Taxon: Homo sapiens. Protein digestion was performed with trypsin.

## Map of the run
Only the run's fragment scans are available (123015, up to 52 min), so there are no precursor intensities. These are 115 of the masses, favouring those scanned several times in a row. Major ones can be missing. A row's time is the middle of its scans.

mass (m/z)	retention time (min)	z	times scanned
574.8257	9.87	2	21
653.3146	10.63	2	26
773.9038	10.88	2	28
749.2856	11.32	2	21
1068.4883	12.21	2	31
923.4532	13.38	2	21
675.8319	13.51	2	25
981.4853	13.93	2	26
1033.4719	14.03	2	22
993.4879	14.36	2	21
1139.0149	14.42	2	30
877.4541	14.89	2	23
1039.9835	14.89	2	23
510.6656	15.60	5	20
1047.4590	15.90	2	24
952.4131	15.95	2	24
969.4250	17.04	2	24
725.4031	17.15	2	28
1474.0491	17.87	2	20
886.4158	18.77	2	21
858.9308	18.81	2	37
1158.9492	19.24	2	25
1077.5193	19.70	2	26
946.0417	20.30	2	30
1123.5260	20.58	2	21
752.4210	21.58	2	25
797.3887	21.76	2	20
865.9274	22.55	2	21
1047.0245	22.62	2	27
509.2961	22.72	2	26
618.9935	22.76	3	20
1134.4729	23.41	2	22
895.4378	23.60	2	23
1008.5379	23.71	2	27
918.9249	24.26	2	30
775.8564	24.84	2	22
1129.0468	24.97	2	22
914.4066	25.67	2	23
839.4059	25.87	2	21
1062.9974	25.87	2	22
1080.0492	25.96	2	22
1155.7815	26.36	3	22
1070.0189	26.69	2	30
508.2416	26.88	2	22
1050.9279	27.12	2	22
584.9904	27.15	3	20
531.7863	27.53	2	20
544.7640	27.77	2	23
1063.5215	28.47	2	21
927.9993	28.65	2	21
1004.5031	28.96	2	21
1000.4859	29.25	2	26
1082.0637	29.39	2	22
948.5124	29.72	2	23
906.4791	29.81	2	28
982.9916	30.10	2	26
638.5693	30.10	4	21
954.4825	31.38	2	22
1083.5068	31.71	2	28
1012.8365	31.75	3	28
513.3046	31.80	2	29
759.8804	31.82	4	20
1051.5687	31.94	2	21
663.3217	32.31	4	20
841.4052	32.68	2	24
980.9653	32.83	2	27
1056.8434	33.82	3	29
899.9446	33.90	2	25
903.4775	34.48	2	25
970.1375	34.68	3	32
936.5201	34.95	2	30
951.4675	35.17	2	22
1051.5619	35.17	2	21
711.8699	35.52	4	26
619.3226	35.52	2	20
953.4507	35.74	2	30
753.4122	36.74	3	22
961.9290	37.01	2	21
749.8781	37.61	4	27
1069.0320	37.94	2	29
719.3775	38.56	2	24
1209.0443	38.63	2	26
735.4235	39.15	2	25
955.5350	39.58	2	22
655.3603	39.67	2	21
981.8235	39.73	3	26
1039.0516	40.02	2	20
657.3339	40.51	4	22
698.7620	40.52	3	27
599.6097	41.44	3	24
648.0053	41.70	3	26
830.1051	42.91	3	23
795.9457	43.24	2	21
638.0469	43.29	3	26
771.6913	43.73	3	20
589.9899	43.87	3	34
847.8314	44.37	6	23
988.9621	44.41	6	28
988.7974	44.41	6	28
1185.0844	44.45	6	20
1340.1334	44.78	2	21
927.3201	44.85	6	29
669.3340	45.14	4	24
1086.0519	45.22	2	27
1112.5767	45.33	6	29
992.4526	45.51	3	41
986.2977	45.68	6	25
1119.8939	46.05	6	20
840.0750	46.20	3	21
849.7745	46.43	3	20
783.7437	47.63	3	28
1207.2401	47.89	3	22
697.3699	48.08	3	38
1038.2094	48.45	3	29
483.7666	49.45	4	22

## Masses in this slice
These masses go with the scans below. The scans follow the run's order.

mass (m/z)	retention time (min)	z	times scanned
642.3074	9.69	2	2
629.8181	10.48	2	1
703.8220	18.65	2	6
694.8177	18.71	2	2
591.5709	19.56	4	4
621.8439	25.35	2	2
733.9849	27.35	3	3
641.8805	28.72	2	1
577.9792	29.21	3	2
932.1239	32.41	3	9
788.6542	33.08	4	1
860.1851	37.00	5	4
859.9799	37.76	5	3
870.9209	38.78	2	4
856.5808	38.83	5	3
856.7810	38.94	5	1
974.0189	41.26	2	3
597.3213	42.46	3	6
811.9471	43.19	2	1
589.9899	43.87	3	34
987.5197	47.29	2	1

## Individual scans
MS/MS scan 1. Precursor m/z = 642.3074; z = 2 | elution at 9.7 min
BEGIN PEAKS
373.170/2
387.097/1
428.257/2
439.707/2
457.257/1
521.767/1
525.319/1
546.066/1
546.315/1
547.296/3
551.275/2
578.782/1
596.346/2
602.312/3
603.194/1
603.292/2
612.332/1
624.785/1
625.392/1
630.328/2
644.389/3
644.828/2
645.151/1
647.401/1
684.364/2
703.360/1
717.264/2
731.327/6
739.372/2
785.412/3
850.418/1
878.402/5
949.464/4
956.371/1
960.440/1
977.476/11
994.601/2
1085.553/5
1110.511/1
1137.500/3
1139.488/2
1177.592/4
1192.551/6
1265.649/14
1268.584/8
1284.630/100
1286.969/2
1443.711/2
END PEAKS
Peaks accounted for: 439.707 = b8²⁺, 731.327 = b7, 878.402 = b8, 960.440 = b9-NH3, 977.476 = b9, 1137.500 = b10
Match: RTGESAEFVC[Carbamidomethyl]K
Probability correct: 55%
Close rivals: none of these - 45%

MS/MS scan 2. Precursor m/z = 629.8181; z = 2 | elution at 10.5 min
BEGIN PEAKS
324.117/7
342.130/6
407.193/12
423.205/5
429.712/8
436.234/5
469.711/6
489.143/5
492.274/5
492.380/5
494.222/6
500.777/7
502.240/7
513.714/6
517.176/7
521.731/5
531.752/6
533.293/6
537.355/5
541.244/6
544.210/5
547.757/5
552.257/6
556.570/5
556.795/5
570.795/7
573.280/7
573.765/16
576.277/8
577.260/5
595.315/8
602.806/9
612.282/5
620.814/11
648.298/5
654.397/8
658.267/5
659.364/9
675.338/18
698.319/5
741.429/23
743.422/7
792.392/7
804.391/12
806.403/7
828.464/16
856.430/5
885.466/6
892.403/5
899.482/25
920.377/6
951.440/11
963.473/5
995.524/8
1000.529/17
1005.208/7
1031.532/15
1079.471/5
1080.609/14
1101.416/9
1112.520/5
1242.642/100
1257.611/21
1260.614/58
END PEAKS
Peaks accounted for: 342.130 = b3-H2O, 500.777 = y10²⁺, 547.757 = b11-H2O²⁺, 620.814 = parent-H2O²⁺, 654.397 = y6, 741.429 = y7, 828.464 = y8, 899.482 = y9, 1000.529 = y10, 1112.520 = b11
Match: EETASSISLHGK
Probability correct: 99%
Close rivals: none close

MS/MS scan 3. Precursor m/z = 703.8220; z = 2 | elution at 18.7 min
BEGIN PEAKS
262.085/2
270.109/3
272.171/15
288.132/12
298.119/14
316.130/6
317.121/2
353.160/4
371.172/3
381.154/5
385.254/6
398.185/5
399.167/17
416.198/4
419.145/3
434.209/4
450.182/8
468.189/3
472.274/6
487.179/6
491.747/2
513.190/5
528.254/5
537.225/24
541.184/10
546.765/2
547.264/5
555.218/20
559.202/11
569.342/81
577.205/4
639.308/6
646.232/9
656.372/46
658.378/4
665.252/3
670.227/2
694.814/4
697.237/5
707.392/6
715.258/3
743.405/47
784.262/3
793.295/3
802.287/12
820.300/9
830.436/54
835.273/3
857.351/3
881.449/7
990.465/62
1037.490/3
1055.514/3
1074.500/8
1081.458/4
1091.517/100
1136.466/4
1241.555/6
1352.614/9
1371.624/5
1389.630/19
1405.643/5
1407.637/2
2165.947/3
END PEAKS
Peaks accounted for: 262.085 = TC[Carbamidomethyl] internal, 272.171 = y2, 288.132 = a2, 298.119 = b2-H2O, 316.130 = b2, 385.254 = y3, 399.167 = b3-H2O, 559.202 = b4-H2O, 569.342 = y5, 577.205 = b4, 639.308 = y11²⁺, 646.232 = b5-H2O, 656.372 = y6, 694.814 = parent-H2O²⁺, 743.405 = y7, 820.300 = b7-H2O, 830.436 = y8, 990.465 = y9, 1074.500 = y10-NH3, 1091.517 = y10
Match: EWTC[Carbamidomethyl]SSSPSLPR
Probability correct: 99%
Close rivals: none close

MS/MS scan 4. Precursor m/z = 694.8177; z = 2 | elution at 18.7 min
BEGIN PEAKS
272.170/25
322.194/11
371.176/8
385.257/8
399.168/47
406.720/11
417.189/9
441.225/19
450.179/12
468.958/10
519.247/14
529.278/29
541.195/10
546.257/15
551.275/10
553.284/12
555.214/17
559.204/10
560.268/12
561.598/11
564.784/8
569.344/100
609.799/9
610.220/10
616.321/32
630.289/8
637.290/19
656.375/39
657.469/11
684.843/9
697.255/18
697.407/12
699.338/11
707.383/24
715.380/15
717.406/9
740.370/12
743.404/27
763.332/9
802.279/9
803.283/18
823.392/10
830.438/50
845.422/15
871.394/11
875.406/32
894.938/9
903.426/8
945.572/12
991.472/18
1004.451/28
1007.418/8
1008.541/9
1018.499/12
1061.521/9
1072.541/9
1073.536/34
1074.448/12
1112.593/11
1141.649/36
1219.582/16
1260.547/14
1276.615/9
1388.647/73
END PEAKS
Compared with scan 3, the neutral mass is about 18.01 Da lighter. Shared peaks include that scan's y2, y3, y5, y6, y7 and y8. Moved by the same mass: scan 3's b4 to 559.204.
Peaks accounted for: 272.170 = y2, 371.176 = a3, 385.257 = y3, 399.168 = b3, 406.720 = y8-H2O²⁺, 541.195 = b4-H2O, 546.257 = y10²⁺, 559.204 = b4, 569.344 = y5, 630.289 = y11-H2O²⁺, 656.375 = y6, 743.404 = y7, 802.279 = b7-H2O, 830.438 = y8
Match: [Glu->pyro-Glu]-EWTC[Carbamidomethyl]SSSPSLPR
Probability correct: 70%
Close rivals: none of these - 30%

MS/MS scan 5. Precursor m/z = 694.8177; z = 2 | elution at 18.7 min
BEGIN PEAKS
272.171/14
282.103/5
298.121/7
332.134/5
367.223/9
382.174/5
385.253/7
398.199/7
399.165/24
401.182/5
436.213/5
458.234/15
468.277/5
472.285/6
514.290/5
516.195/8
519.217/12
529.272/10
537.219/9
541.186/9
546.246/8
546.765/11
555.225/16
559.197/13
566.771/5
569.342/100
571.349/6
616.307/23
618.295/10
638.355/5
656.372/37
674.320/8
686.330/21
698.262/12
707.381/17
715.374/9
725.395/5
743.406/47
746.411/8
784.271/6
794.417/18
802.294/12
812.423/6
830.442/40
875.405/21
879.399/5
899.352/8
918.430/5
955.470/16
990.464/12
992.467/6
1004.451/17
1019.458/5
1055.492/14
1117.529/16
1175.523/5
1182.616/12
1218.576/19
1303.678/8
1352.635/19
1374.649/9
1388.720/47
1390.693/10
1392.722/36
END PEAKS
Against scan 3, the neutral mass is about 18.01 Da lighter. The peaks in common include that scan's y2, y3, y5, y6, y7, y8 and y9. Shifted by that mass: scan 3's b4 to 559.197.
Peaks accounted for: 272.171 = y2, 298.121 = b2-H2O, 385.253 = y3, 399.165 = b3, 472.285 = y4, 541.186 = b4-H2O, 559.197 = b4, 569.342 = y5, 638.355 = y6-H2O, 656.372 = y6, 725.395 = y7-H2O, 743.406 = y7, 802.294 = b7-H2O, 812.423 = y8-H2O, 830.442 = y8, 990.464 = y9, 1055.492 = y10-H2O
Match: EWT[Dehydrated]C[Carbamidomethyl]SSSPSLPR
Probability correct: 65%
Close rivals: E[Dehydrated]WTC[Carbamidomethyl]SSSPSLPR - 20%

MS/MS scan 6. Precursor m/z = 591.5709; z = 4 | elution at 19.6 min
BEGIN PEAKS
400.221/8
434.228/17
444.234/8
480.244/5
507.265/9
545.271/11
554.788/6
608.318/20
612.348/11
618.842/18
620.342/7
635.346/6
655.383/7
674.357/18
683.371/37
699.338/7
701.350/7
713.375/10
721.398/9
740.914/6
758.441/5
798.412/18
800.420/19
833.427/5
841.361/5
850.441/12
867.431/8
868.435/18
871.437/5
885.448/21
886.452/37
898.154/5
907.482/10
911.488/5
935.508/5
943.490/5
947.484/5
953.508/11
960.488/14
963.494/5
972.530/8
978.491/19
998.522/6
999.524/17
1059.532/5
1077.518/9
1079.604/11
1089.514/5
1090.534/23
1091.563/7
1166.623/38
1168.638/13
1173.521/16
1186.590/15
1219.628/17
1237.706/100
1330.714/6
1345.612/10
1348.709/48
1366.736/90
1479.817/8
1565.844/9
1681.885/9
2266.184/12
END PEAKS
Peaks accounted for: 618.842 = y11²⁺, 699.338 = b6, 798.412 = b7, 885.448 = b15²⁺, 947.484 = y17²⁺, 1059.532 = b19²⁺, 1565.844 = y14
Match: NLNKNDVTEVRAMQRPPPGVK
Probability correct: 90%
Close rivals: none close

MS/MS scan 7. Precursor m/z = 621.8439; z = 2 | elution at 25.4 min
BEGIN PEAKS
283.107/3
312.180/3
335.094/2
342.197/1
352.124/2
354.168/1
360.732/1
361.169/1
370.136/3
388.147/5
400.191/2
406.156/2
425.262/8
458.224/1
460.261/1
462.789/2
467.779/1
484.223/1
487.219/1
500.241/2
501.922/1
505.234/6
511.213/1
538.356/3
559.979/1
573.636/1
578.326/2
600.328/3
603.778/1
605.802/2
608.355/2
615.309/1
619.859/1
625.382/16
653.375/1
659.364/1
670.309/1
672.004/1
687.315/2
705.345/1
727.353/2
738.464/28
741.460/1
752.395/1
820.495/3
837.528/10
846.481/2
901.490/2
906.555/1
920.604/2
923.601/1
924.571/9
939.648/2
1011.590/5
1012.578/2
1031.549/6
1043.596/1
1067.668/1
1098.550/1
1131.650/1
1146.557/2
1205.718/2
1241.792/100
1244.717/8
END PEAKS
Peaks accounted for: 312.180 = y2, 360.732 = y6-H2O²⁺, 388.147 = b5-H2O, 406.156 = b5, 425.262 = y3, 462.789 = y8²⁺, 487.219 = b6-H2O, 505.234 = b6, 538.356 = y4, 578.326 = y11²⁺, 608.355 = y5-NH3, 625.382 = y5, 705.345 = b8, 738.464 = y6, 820.495 = y7-NH3, 837.528 = y7, 906.555 = y8-H2O, 924.571 = y8, 1011.590 = y9
Match: SGSSSVLSLLHR
Probability correct: 99%
Close rivals: none close

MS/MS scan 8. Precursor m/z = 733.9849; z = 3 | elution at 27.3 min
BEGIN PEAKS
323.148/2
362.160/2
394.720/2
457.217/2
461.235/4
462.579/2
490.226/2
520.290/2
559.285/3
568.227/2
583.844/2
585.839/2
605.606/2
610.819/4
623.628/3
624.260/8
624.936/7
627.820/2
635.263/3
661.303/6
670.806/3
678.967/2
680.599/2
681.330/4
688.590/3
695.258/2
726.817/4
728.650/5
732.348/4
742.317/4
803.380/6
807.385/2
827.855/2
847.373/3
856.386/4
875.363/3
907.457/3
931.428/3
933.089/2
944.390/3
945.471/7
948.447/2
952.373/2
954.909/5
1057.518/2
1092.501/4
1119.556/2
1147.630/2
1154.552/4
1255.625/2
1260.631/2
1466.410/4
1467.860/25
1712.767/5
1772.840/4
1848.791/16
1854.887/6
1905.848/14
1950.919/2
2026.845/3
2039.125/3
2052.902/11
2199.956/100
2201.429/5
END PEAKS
Peaks accounted for: 457.217 = y8-H2O²⁺, 635.263 = b12²⁺, 661.303 = y5, 732.348 = y6, 803.380 = y7, 827.855 = y15²⁺, 847.373 = y16-H2O²⁺, 931.428 = y8, 944.390 = y18-H2O²⁺, 952.373 = b9-H2O, 1848.791 = y17, 2052.902 = y19, 2199.956 = parent
Match: FFGHGAEDSLADQAANEWGR and a sodium ion in place of a proton (+21.982 Da), position not fixed by the fragments
Probability correct: 40%
Close rivals: none of these - 60%

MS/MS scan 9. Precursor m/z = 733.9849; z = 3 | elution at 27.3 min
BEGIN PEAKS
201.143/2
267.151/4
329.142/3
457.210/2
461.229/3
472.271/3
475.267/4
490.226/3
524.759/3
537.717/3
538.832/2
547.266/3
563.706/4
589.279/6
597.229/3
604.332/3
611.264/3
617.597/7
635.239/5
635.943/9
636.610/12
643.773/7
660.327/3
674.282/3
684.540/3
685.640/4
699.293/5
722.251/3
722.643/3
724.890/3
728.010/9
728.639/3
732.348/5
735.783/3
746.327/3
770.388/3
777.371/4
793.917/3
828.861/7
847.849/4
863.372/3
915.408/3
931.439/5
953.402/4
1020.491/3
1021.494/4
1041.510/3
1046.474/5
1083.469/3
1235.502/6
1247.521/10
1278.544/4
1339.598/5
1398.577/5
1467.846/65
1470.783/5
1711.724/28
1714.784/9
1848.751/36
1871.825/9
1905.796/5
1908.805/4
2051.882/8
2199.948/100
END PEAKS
Peaks accounted for: 267.151 = a2, 457.210 = y8-H2O²⁺, 547.266 = y4, 635.943 = y18³⁺, 699.293 = b13²⁺, 732.348 = y6, 746.327 = b7, 847.849 = y16-NH3²⁺, 931.439 = y8, 953.402 = y18²⁺, 1046.474 = y9, 1083.469 = b10, 1711.724 = y16, 1848.751 = y17, 1905.796 = y18, 2199.948 = parent
Match: FFGHGAEDSLADQAANEWGR with a sodium ion in place of a proton (+21.982 Da); the site is not settled
Probability correct: 90%
Close rivals: none close

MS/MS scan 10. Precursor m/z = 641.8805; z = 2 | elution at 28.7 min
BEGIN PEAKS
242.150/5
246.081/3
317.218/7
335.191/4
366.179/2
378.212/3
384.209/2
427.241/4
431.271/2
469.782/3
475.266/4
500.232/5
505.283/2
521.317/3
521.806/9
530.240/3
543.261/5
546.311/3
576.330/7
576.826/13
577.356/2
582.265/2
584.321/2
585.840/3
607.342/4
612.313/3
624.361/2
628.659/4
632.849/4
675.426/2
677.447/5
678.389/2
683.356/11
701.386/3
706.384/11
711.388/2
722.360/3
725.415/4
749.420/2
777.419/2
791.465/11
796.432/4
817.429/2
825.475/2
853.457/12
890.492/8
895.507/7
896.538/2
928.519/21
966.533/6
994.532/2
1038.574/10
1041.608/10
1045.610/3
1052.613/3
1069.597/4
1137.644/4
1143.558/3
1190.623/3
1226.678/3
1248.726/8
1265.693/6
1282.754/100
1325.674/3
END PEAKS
Peaks accounted for: 242.150 = b2, 317.218 = y3, 366.179 = LHD internal, 475.266 = b4-NH3, 576.330 = y10-H2O²⁺, 576.826 = y10-NH3²⁺, 678.389 = a6, 706.384 = b6, 791.465 = y7, 853.457 = b7, 928.519 = y8, 966.533 = b8, 1041.608 = y9, 1282.754 = parent
Match: LQLHDVFIAVK
Probability correct: 99%
Close rivals: none close

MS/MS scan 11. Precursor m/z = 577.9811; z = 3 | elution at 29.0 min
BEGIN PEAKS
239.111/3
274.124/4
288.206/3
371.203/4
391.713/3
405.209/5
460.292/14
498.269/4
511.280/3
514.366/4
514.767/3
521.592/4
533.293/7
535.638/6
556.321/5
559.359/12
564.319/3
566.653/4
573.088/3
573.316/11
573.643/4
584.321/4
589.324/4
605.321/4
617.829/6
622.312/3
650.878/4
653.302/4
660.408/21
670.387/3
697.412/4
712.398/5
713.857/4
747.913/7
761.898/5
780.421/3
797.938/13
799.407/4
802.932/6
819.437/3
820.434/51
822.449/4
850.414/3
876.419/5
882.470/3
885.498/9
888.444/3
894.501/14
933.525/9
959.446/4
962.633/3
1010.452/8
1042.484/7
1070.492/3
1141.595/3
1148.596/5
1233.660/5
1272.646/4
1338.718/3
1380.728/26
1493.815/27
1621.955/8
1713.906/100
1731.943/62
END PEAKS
Peaks accounted for: 239.111 = b2, 288.206 = y2, 460.292 = y4, 559.359 = y5, 653.302 = b6-H2O, 660.408 = y6, 713.857 = b13-H2O²⁺, 797.938 = y14²⁺, 799.407 = b7, 820.434 = y7, 894.501 = b8-H2O, 933.525 = y8, 1233.660 = y11, 1272.646 = b11, 1380.728 = y12, 1493.815 = y13
Match: HTLFGDKLC[Carbamidomethyl]TVATLR
Probability correct: 99%
Close rivals: none close

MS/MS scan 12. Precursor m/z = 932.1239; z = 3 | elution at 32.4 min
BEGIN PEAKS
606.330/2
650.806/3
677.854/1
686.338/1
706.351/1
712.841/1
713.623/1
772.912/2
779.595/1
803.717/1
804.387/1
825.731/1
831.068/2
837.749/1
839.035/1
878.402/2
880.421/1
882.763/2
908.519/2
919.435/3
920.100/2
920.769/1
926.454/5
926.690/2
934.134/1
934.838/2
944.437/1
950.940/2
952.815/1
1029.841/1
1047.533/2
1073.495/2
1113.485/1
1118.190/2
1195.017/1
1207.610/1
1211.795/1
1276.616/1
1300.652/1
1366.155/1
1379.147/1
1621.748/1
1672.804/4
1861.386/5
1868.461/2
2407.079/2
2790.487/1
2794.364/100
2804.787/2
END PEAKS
Peaks accounted for: 686.338 = b12²⁺, 878.402 = y14²⁺, 908.519 = b8, 926.454 = parent-NH3³⁺, 950.940 = b16²⁺, 1195.017 = b20-H2O²⁺, 1276.616 = y10, 1300.652 = b11, 2407.079 = b20, 2794.364 = parent
Match: LVRPEVDVMC[Carbamidomethyl]TAFH[Oxidation]DNEETFLKK
Probability correct: 35%
Close rivals: none of these - 65%

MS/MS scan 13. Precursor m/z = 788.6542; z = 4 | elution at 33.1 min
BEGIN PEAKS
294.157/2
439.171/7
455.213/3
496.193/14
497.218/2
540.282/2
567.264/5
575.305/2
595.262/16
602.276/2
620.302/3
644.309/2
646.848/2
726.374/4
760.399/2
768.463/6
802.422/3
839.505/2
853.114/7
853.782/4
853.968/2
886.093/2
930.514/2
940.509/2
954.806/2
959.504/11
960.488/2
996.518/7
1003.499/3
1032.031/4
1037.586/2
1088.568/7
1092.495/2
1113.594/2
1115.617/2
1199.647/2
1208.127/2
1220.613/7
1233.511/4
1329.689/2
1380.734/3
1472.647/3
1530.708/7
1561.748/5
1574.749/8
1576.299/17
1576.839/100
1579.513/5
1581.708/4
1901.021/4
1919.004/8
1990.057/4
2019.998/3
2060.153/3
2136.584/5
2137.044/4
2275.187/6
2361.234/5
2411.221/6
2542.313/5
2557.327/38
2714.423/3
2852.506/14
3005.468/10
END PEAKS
Peaks accounted for: 294.157 = HGV internal, 439.171 = b3, 496.193 = b4, 567.264 = a5, 595.262 = b5, 768.463 = y7, 839.505 = y8, 853.114 = y25³⁺, 1088.568 = y21²⁺, 1576.299 = parent²⁺, 1901.021 = y18-H2O, 1919.004 = y18, 1990.057 = y19, 2019.998 = b19-H2O, 2275.187 = y22, 2557.327 = y25, 3005.468 = b29
Match: DWHGVPGQVDAAMAGRIYISGMAPRPSLAK
Probability correct: 90%
Close rivals: none close

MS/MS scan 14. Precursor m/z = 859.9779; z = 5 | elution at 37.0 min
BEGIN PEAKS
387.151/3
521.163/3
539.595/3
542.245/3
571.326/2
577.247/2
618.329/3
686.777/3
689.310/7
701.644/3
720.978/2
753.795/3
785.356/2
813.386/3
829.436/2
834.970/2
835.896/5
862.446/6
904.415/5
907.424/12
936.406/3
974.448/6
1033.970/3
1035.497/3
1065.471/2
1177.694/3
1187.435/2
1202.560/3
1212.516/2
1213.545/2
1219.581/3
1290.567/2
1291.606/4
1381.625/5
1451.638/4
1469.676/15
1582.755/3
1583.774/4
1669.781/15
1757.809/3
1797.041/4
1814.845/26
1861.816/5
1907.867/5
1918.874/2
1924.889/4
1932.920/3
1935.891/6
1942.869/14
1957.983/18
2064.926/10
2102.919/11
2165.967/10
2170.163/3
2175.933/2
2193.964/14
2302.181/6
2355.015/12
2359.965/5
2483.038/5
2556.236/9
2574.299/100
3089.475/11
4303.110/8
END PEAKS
Peaks accounted for: 387.151 = QEE internal, 542.245 = b8²⁺, 701.644 = y18³⁺, 904.415 = b14²⁺, 907.424 = y16²⁺, 936.406 = y7, 1065.471 = y8, 1212.516 = y9, 1213.545 = b9-NH3, 1451.638 = y12-H2O, 1469.676 = y12, 1582.755 = y13, 1669.781 = y14, 1918.874 = b15-NH3, 1924.889 = y17-H2O, 1935.891 = b15, 1942.869 = y17, 2064.926 = b16, 2102.919 = y18, 2165.967 = a17, 2175.933 = b17-H2O, 2193.964 = b17, 2483.038 = b19
Match: GKQYWEYQFQHQPSQEEC[Carbamidomethyl]EGSSLSAVFEHFAM[Oxidation]MQR
Probability correct: 50%
Close rivals: GKQYWEYQFQHQPSQEEC[Carbamidomethyl]EGSSLSAVFEHFAMM[Oxidation]QR - 40%

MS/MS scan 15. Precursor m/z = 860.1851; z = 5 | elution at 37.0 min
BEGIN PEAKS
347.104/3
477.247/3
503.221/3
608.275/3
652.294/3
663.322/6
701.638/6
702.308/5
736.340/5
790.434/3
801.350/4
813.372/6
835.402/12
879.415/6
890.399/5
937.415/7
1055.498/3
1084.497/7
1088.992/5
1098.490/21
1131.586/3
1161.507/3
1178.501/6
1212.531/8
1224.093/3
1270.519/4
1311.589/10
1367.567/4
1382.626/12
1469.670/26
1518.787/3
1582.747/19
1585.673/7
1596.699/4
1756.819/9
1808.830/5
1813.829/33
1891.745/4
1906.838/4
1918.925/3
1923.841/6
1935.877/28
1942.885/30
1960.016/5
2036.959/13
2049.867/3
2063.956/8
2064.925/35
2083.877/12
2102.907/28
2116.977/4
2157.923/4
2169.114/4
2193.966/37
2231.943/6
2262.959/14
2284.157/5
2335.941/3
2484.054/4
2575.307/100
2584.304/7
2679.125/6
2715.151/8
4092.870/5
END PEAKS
Peaks accounted for: 347.104 = C[Carbamidomethyl]EG internal, 477.247 = b4, 652.294 = y5, 663.322 = b5, 701.638 = y18³⁺, 835.402 = y14²⁺, 937.415 = b7-H2O, 1088.992 = b17-NH3²⁺, 1212.531 = y9, 1270.519 = b20²⁺, 1311.589 = y10, 1382.626 = y11, 1469.670 = y12, 1582.747 = y13, 1756.819 = y15, 1813.829 = y16, 1923.841 = b32²⁺, 1935.877 = b15, 1942.885 = y17, 2064.925 = b16, 2102.907 = y18, 2193.966 = b17, 2231.943 = y19, 2335.941 = b18-H2O
Match: GKQYWEYQFQHQPSQEEC[Carbamidomethyl]EGSSLSAVFEHFAMM[Oxidation]QR as its M+1 isotope
Probability correct: 55%
Close rivals: GKQYWEYQFQHQPSQEEC[Carbamidomethyl]EGSSLSAVFEHFAM[Oxidation]MQR as its M+1 isotope - 35%

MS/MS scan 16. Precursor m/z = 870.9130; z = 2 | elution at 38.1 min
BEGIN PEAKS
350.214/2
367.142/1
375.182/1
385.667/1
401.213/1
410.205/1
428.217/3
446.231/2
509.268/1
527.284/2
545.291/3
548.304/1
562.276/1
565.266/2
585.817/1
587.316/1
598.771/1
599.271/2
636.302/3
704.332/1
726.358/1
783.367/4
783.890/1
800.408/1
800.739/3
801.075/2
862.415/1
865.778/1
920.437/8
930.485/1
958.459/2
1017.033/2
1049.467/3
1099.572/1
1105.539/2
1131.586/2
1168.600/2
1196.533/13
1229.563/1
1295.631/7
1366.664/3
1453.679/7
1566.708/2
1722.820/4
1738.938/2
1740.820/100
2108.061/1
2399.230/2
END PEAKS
Peaks accounted for: 375.182 = b4, 428.217 = b5-H2O, 446.231 = b5, 527.284 = b6-H2O, 545.291 = b6, 565.266 = y4, 598.771 = y9²⁺, 636.302 = y5, 783.367 = y6, 783.890 = y13²⁺, 862.415 = parent-NH3²⁺, 920.437 = y7, 958.459 = b9, 1049.467 = y8, 1105.539 = b10, 1196.533 = y9, 1366.664 = y11, 1453.679 = y12, 1566.708 = b14, 1740.820 = parent
Match: SSLSAVFEHFAMMQR
Probability correct: 99%
Close rivals: none close

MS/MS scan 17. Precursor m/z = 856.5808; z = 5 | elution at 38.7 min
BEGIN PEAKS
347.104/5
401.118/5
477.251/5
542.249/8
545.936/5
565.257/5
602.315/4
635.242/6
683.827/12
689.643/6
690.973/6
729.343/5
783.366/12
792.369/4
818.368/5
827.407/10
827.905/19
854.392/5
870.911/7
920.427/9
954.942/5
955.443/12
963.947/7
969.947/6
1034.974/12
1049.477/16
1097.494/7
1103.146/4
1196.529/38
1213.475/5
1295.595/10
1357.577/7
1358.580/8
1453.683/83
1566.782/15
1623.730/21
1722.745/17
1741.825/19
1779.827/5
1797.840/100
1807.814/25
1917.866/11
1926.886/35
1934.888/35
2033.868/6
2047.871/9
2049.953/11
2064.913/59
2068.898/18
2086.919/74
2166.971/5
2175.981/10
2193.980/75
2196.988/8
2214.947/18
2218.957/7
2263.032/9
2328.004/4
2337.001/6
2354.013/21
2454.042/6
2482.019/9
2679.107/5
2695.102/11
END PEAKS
Peaks accounted for: -
Match: none found

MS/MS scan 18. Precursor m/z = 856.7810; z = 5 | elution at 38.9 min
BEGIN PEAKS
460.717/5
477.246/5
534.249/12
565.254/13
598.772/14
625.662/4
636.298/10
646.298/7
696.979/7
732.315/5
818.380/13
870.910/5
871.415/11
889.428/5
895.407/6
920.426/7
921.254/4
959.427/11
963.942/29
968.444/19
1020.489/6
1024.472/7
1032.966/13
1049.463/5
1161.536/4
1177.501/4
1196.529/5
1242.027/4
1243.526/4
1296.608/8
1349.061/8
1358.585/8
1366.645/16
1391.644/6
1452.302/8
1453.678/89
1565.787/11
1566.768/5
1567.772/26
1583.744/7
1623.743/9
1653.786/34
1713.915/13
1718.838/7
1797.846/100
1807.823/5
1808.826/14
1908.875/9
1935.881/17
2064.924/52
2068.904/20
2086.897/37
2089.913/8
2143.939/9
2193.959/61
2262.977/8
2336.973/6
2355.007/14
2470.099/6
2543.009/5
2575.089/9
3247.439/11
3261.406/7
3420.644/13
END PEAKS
Against scan 16, this peptide measures about 2539.06 Da heavier. The peaks in common include that scan's y4, y5, y7, y8, y9, y9²⁺, y11 and y12.
Peaks accounted for: 460.717 = y7²⁺, 477.246 = b4, 565.254 = y4, 598.772 = y9²⁺, 636.298 = y5, 646.298 = b5-NH3, 870.910 = y15²⁺, 895.407 = b14-H2O²⁺, 920.426 = y7, 959.427 = b15-H2O²⁺, 963.942 = y17²⁺, 968.444 = b15²⁺, 1032.966 = b16²⁺, 1049.463 = y8, 1177.501 = b18²⁺, 1196.529 = y9, 1242.027 = b19²⁺, 1349.061 = b22-NH3²⁺, 1366.645 = y11, 1453.678 = y12, 1566.768 = y13, 1623.743 = b12, 1653.786 = y14, 1797.846 = y16, 1807.823 = b14, 1908.875 = y17-H2O, 1935.881 = b15, 2064.924 = b16, 2068.904 = y18-H2O, 2086.897 = y18, 2193.959 = b17, 2336.973 = b18-NH3
Match: GKQYWEYQFQHQPSQEEC[Carbamidomethyl]EGSSLSAVFEHFAMMQR
Probability correct: 99%
Close rivals: none close

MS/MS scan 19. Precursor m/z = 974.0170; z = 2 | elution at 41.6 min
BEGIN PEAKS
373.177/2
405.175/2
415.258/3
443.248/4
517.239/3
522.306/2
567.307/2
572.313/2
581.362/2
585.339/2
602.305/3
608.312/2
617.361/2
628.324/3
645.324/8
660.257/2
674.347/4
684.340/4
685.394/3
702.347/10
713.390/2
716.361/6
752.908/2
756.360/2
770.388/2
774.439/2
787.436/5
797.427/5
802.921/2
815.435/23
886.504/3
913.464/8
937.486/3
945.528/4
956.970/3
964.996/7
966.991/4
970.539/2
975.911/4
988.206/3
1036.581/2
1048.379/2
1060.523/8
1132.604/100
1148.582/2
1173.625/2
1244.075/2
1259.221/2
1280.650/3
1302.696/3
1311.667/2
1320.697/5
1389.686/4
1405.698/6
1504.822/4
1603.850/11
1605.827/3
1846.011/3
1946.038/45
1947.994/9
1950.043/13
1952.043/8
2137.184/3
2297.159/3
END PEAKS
Peaks accounted for: 415.258 = a4, 443.248 = b4, 522.306 = y4, 645.324 = b5, 674.347 = a6, 684.340 = b6-H2O, 702.347 = b6, 752.908 = y13²⁺, 787.436 = a7, 797.427 = b7-H2O, 815.435 = b7, 964.996 = parent-H2O²⁺, 1132.604 = y10, 1302.696 = y12, 1603.850 = y14
Match: ITEVW[Oxidation]GIPSPIDTVFTR
Probability correct: 40%
Close rivals: none of these - 60%

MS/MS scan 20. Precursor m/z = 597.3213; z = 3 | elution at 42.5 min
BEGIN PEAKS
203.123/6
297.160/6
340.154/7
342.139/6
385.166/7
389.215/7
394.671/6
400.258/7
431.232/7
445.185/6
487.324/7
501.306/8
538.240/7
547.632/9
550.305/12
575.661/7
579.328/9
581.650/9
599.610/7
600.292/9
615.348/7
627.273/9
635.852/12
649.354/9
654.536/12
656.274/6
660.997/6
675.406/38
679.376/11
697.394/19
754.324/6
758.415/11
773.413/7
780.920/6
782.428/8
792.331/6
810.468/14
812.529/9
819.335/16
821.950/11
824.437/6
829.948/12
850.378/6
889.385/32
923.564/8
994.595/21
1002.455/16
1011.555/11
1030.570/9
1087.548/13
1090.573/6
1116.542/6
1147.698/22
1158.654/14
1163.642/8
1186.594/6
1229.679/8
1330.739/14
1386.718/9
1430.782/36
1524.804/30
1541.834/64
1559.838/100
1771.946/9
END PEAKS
Peaks accounted for: -
Match: none found

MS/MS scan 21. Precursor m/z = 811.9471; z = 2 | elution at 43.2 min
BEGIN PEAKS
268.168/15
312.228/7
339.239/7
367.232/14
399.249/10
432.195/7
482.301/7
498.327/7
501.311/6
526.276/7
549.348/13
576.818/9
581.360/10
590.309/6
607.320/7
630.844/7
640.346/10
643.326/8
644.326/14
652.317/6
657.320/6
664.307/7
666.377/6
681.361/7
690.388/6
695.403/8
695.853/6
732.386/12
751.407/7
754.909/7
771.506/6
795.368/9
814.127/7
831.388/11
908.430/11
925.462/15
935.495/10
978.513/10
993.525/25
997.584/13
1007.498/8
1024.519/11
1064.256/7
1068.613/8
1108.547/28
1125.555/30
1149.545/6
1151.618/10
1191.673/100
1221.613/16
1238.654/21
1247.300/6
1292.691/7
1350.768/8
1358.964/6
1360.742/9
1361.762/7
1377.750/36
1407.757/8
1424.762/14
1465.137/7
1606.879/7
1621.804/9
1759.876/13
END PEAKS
Peaks accounted for: 268.168 = b3-H2O, 367.232 = b4-H2O, 498.327 = b5, 581.360 = b6-H2O, 908.430 = y7-NH3, 925.462 = y7, 1007.498 = y8-NH3, 1024.519 = y8, 1108.547 = y9-NH3, 1125.555 = y9, 1191.673 = b11, 1221.613 = y10-NH3, 1238.654 = y10, 1360.742 = b12-NH3, 1377.750 = b12, 1424.762 = y12
Match: VVSVLTVLHQDWLN
Probability correct: 99%
Close rivals: none close

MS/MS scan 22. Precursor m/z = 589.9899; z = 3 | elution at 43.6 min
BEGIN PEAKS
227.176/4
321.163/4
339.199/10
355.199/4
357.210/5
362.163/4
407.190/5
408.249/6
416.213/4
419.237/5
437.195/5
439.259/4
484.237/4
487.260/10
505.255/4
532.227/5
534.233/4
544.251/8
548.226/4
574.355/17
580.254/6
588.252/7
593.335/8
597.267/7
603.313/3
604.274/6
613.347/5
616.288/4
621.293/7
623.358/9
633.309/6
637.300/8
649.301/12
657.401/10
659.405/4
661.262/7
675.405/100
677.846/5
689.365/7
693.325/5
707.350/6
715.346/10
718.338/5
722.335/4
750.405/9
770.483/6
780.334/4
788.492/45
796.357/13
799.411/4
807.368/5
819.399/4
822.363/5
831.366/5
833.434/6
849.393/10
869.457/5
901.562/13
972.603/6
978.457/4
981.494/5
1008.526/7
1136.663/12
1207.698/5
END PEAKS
Peaks accounted for: 227.176 = LL internal, 357.210 = y3-NH3, 407.190 = TAYA internal, 416.213 = TSLN internal, 544.251 = b5-H2O, 574.355 = y5, 657.401 = y6-H2O, 675.405 = y6, 770.483 = y7-H2O, 788.492 = y7, 796.357 = b7, 849.393 = b8-H2O, 901.562 = y8, 972.603 = y9
Match: MVETTAYALLTSLNLK
Probability correct: 90%
Close rivals: none close

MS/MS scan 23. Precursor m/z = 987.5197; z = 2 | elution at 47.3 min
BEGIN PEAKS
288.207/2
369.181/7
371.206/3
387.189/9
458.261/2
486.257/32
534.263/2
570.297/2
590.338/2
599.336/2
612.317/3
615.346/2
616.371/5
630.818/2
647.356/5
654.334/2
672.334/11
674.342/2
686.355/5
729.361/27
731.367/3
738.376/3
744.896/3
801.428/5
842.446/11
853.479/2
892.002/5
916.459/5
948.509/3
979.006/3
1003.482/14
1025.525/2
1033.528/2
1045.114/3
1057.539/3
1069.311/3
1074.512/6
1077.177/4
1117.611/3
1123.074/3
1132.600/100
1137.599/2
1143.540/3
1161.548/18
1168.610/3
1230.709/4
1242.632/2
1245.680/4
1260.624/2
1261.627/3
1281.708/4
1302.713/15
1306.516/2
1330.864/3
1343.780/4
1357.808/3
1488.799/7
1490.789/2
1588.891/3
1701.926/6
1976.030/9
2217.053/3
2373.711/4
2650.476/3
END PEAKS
Peaks accounted for: 369.181 = b3-H2O, 387.189 = b3, 458.261 = a4, 486.257 = b4, 654.334 = b5-H2O, 672.334 = b5, 729.361 = b6, 738.376 = y6, 744.896 = y13²⁺, 842.446 = b7, 948.509 = y8, 979.006 = parent-NH3²⁺, 1132.600 = y10, 1245.680 = y11, 1302.713 = y12, 1488.799 = y13
Match: [Carbamyl]-ITEVWGIPSPIDTVFTR
Probability correct: 40%
Close rivals: none of these - 60%

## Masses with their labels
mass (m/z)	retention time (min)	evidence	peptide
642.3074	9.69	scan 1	RTGESAEFVC[Carbamidomethyl]K (uncertain)
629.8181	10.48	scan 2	EETASSISLHGK
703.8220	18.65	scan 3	EWTC[Carbamidomethyl]SSSPSLPR
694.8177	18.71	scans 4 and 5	[Glu->pyro-Glu]-EWTC[Carbamidomethyl]SSSPSLPR (uncertain)
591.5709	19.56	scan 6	NLNKNDVTEVRAMQRPPPGVK
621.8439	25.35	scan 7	SGSSSVLSLLHR
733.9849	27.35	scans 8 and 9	FFGHGAEDSLADQAANEWGR with a sodium ion in place of a proton (+21.982 Da) (unlocalised)
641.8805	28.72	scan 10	LQLHDVFIAVK
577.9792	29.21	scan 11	HTLFGDKLC[Carbamidomethyl]TVATLR
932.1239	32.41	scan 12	LVRPEVDVMC[Carbamidomethyl]TAFH[Oxidation]DNEETFLKK (only a guess)
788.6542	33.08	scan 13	DWHGVPGQVDAAMAGRIYISGMAPRPSLAK
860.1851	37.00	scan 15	GKQYWEYQFQHQPSQEEC[Carbamidomethyl]EGSSLSAVFEHFAMM[Oxidation]QR as its M+1 isotope (site uncertain)
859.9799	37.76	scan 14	GKQYWEYQFQHQPSQEEC[Carbamidomethyl]EGSSLSAVFEHFAM[Oxidation]MQR (site uncertain)
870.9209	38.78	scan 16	SSLSAVFEHFAMMQR
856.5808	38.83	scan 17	unknown
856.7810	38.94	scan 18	GKQYWEYQFQHQPSQEEC[Carbamidomethyl]EGSSLSAVFEHFAMMQR
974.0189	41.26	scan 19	ITEVW[Oxidation]GIPSPIDTVFTR (only a guess)
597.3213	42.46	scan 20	unknown
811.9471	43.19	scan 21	VVSVLTVLHQDWLN
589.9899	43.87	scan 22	MVETTAYALLTSLNLK
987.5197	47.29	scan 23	[Carbamyl]-ITEVWGIPSPIDTVFTR (only a guess)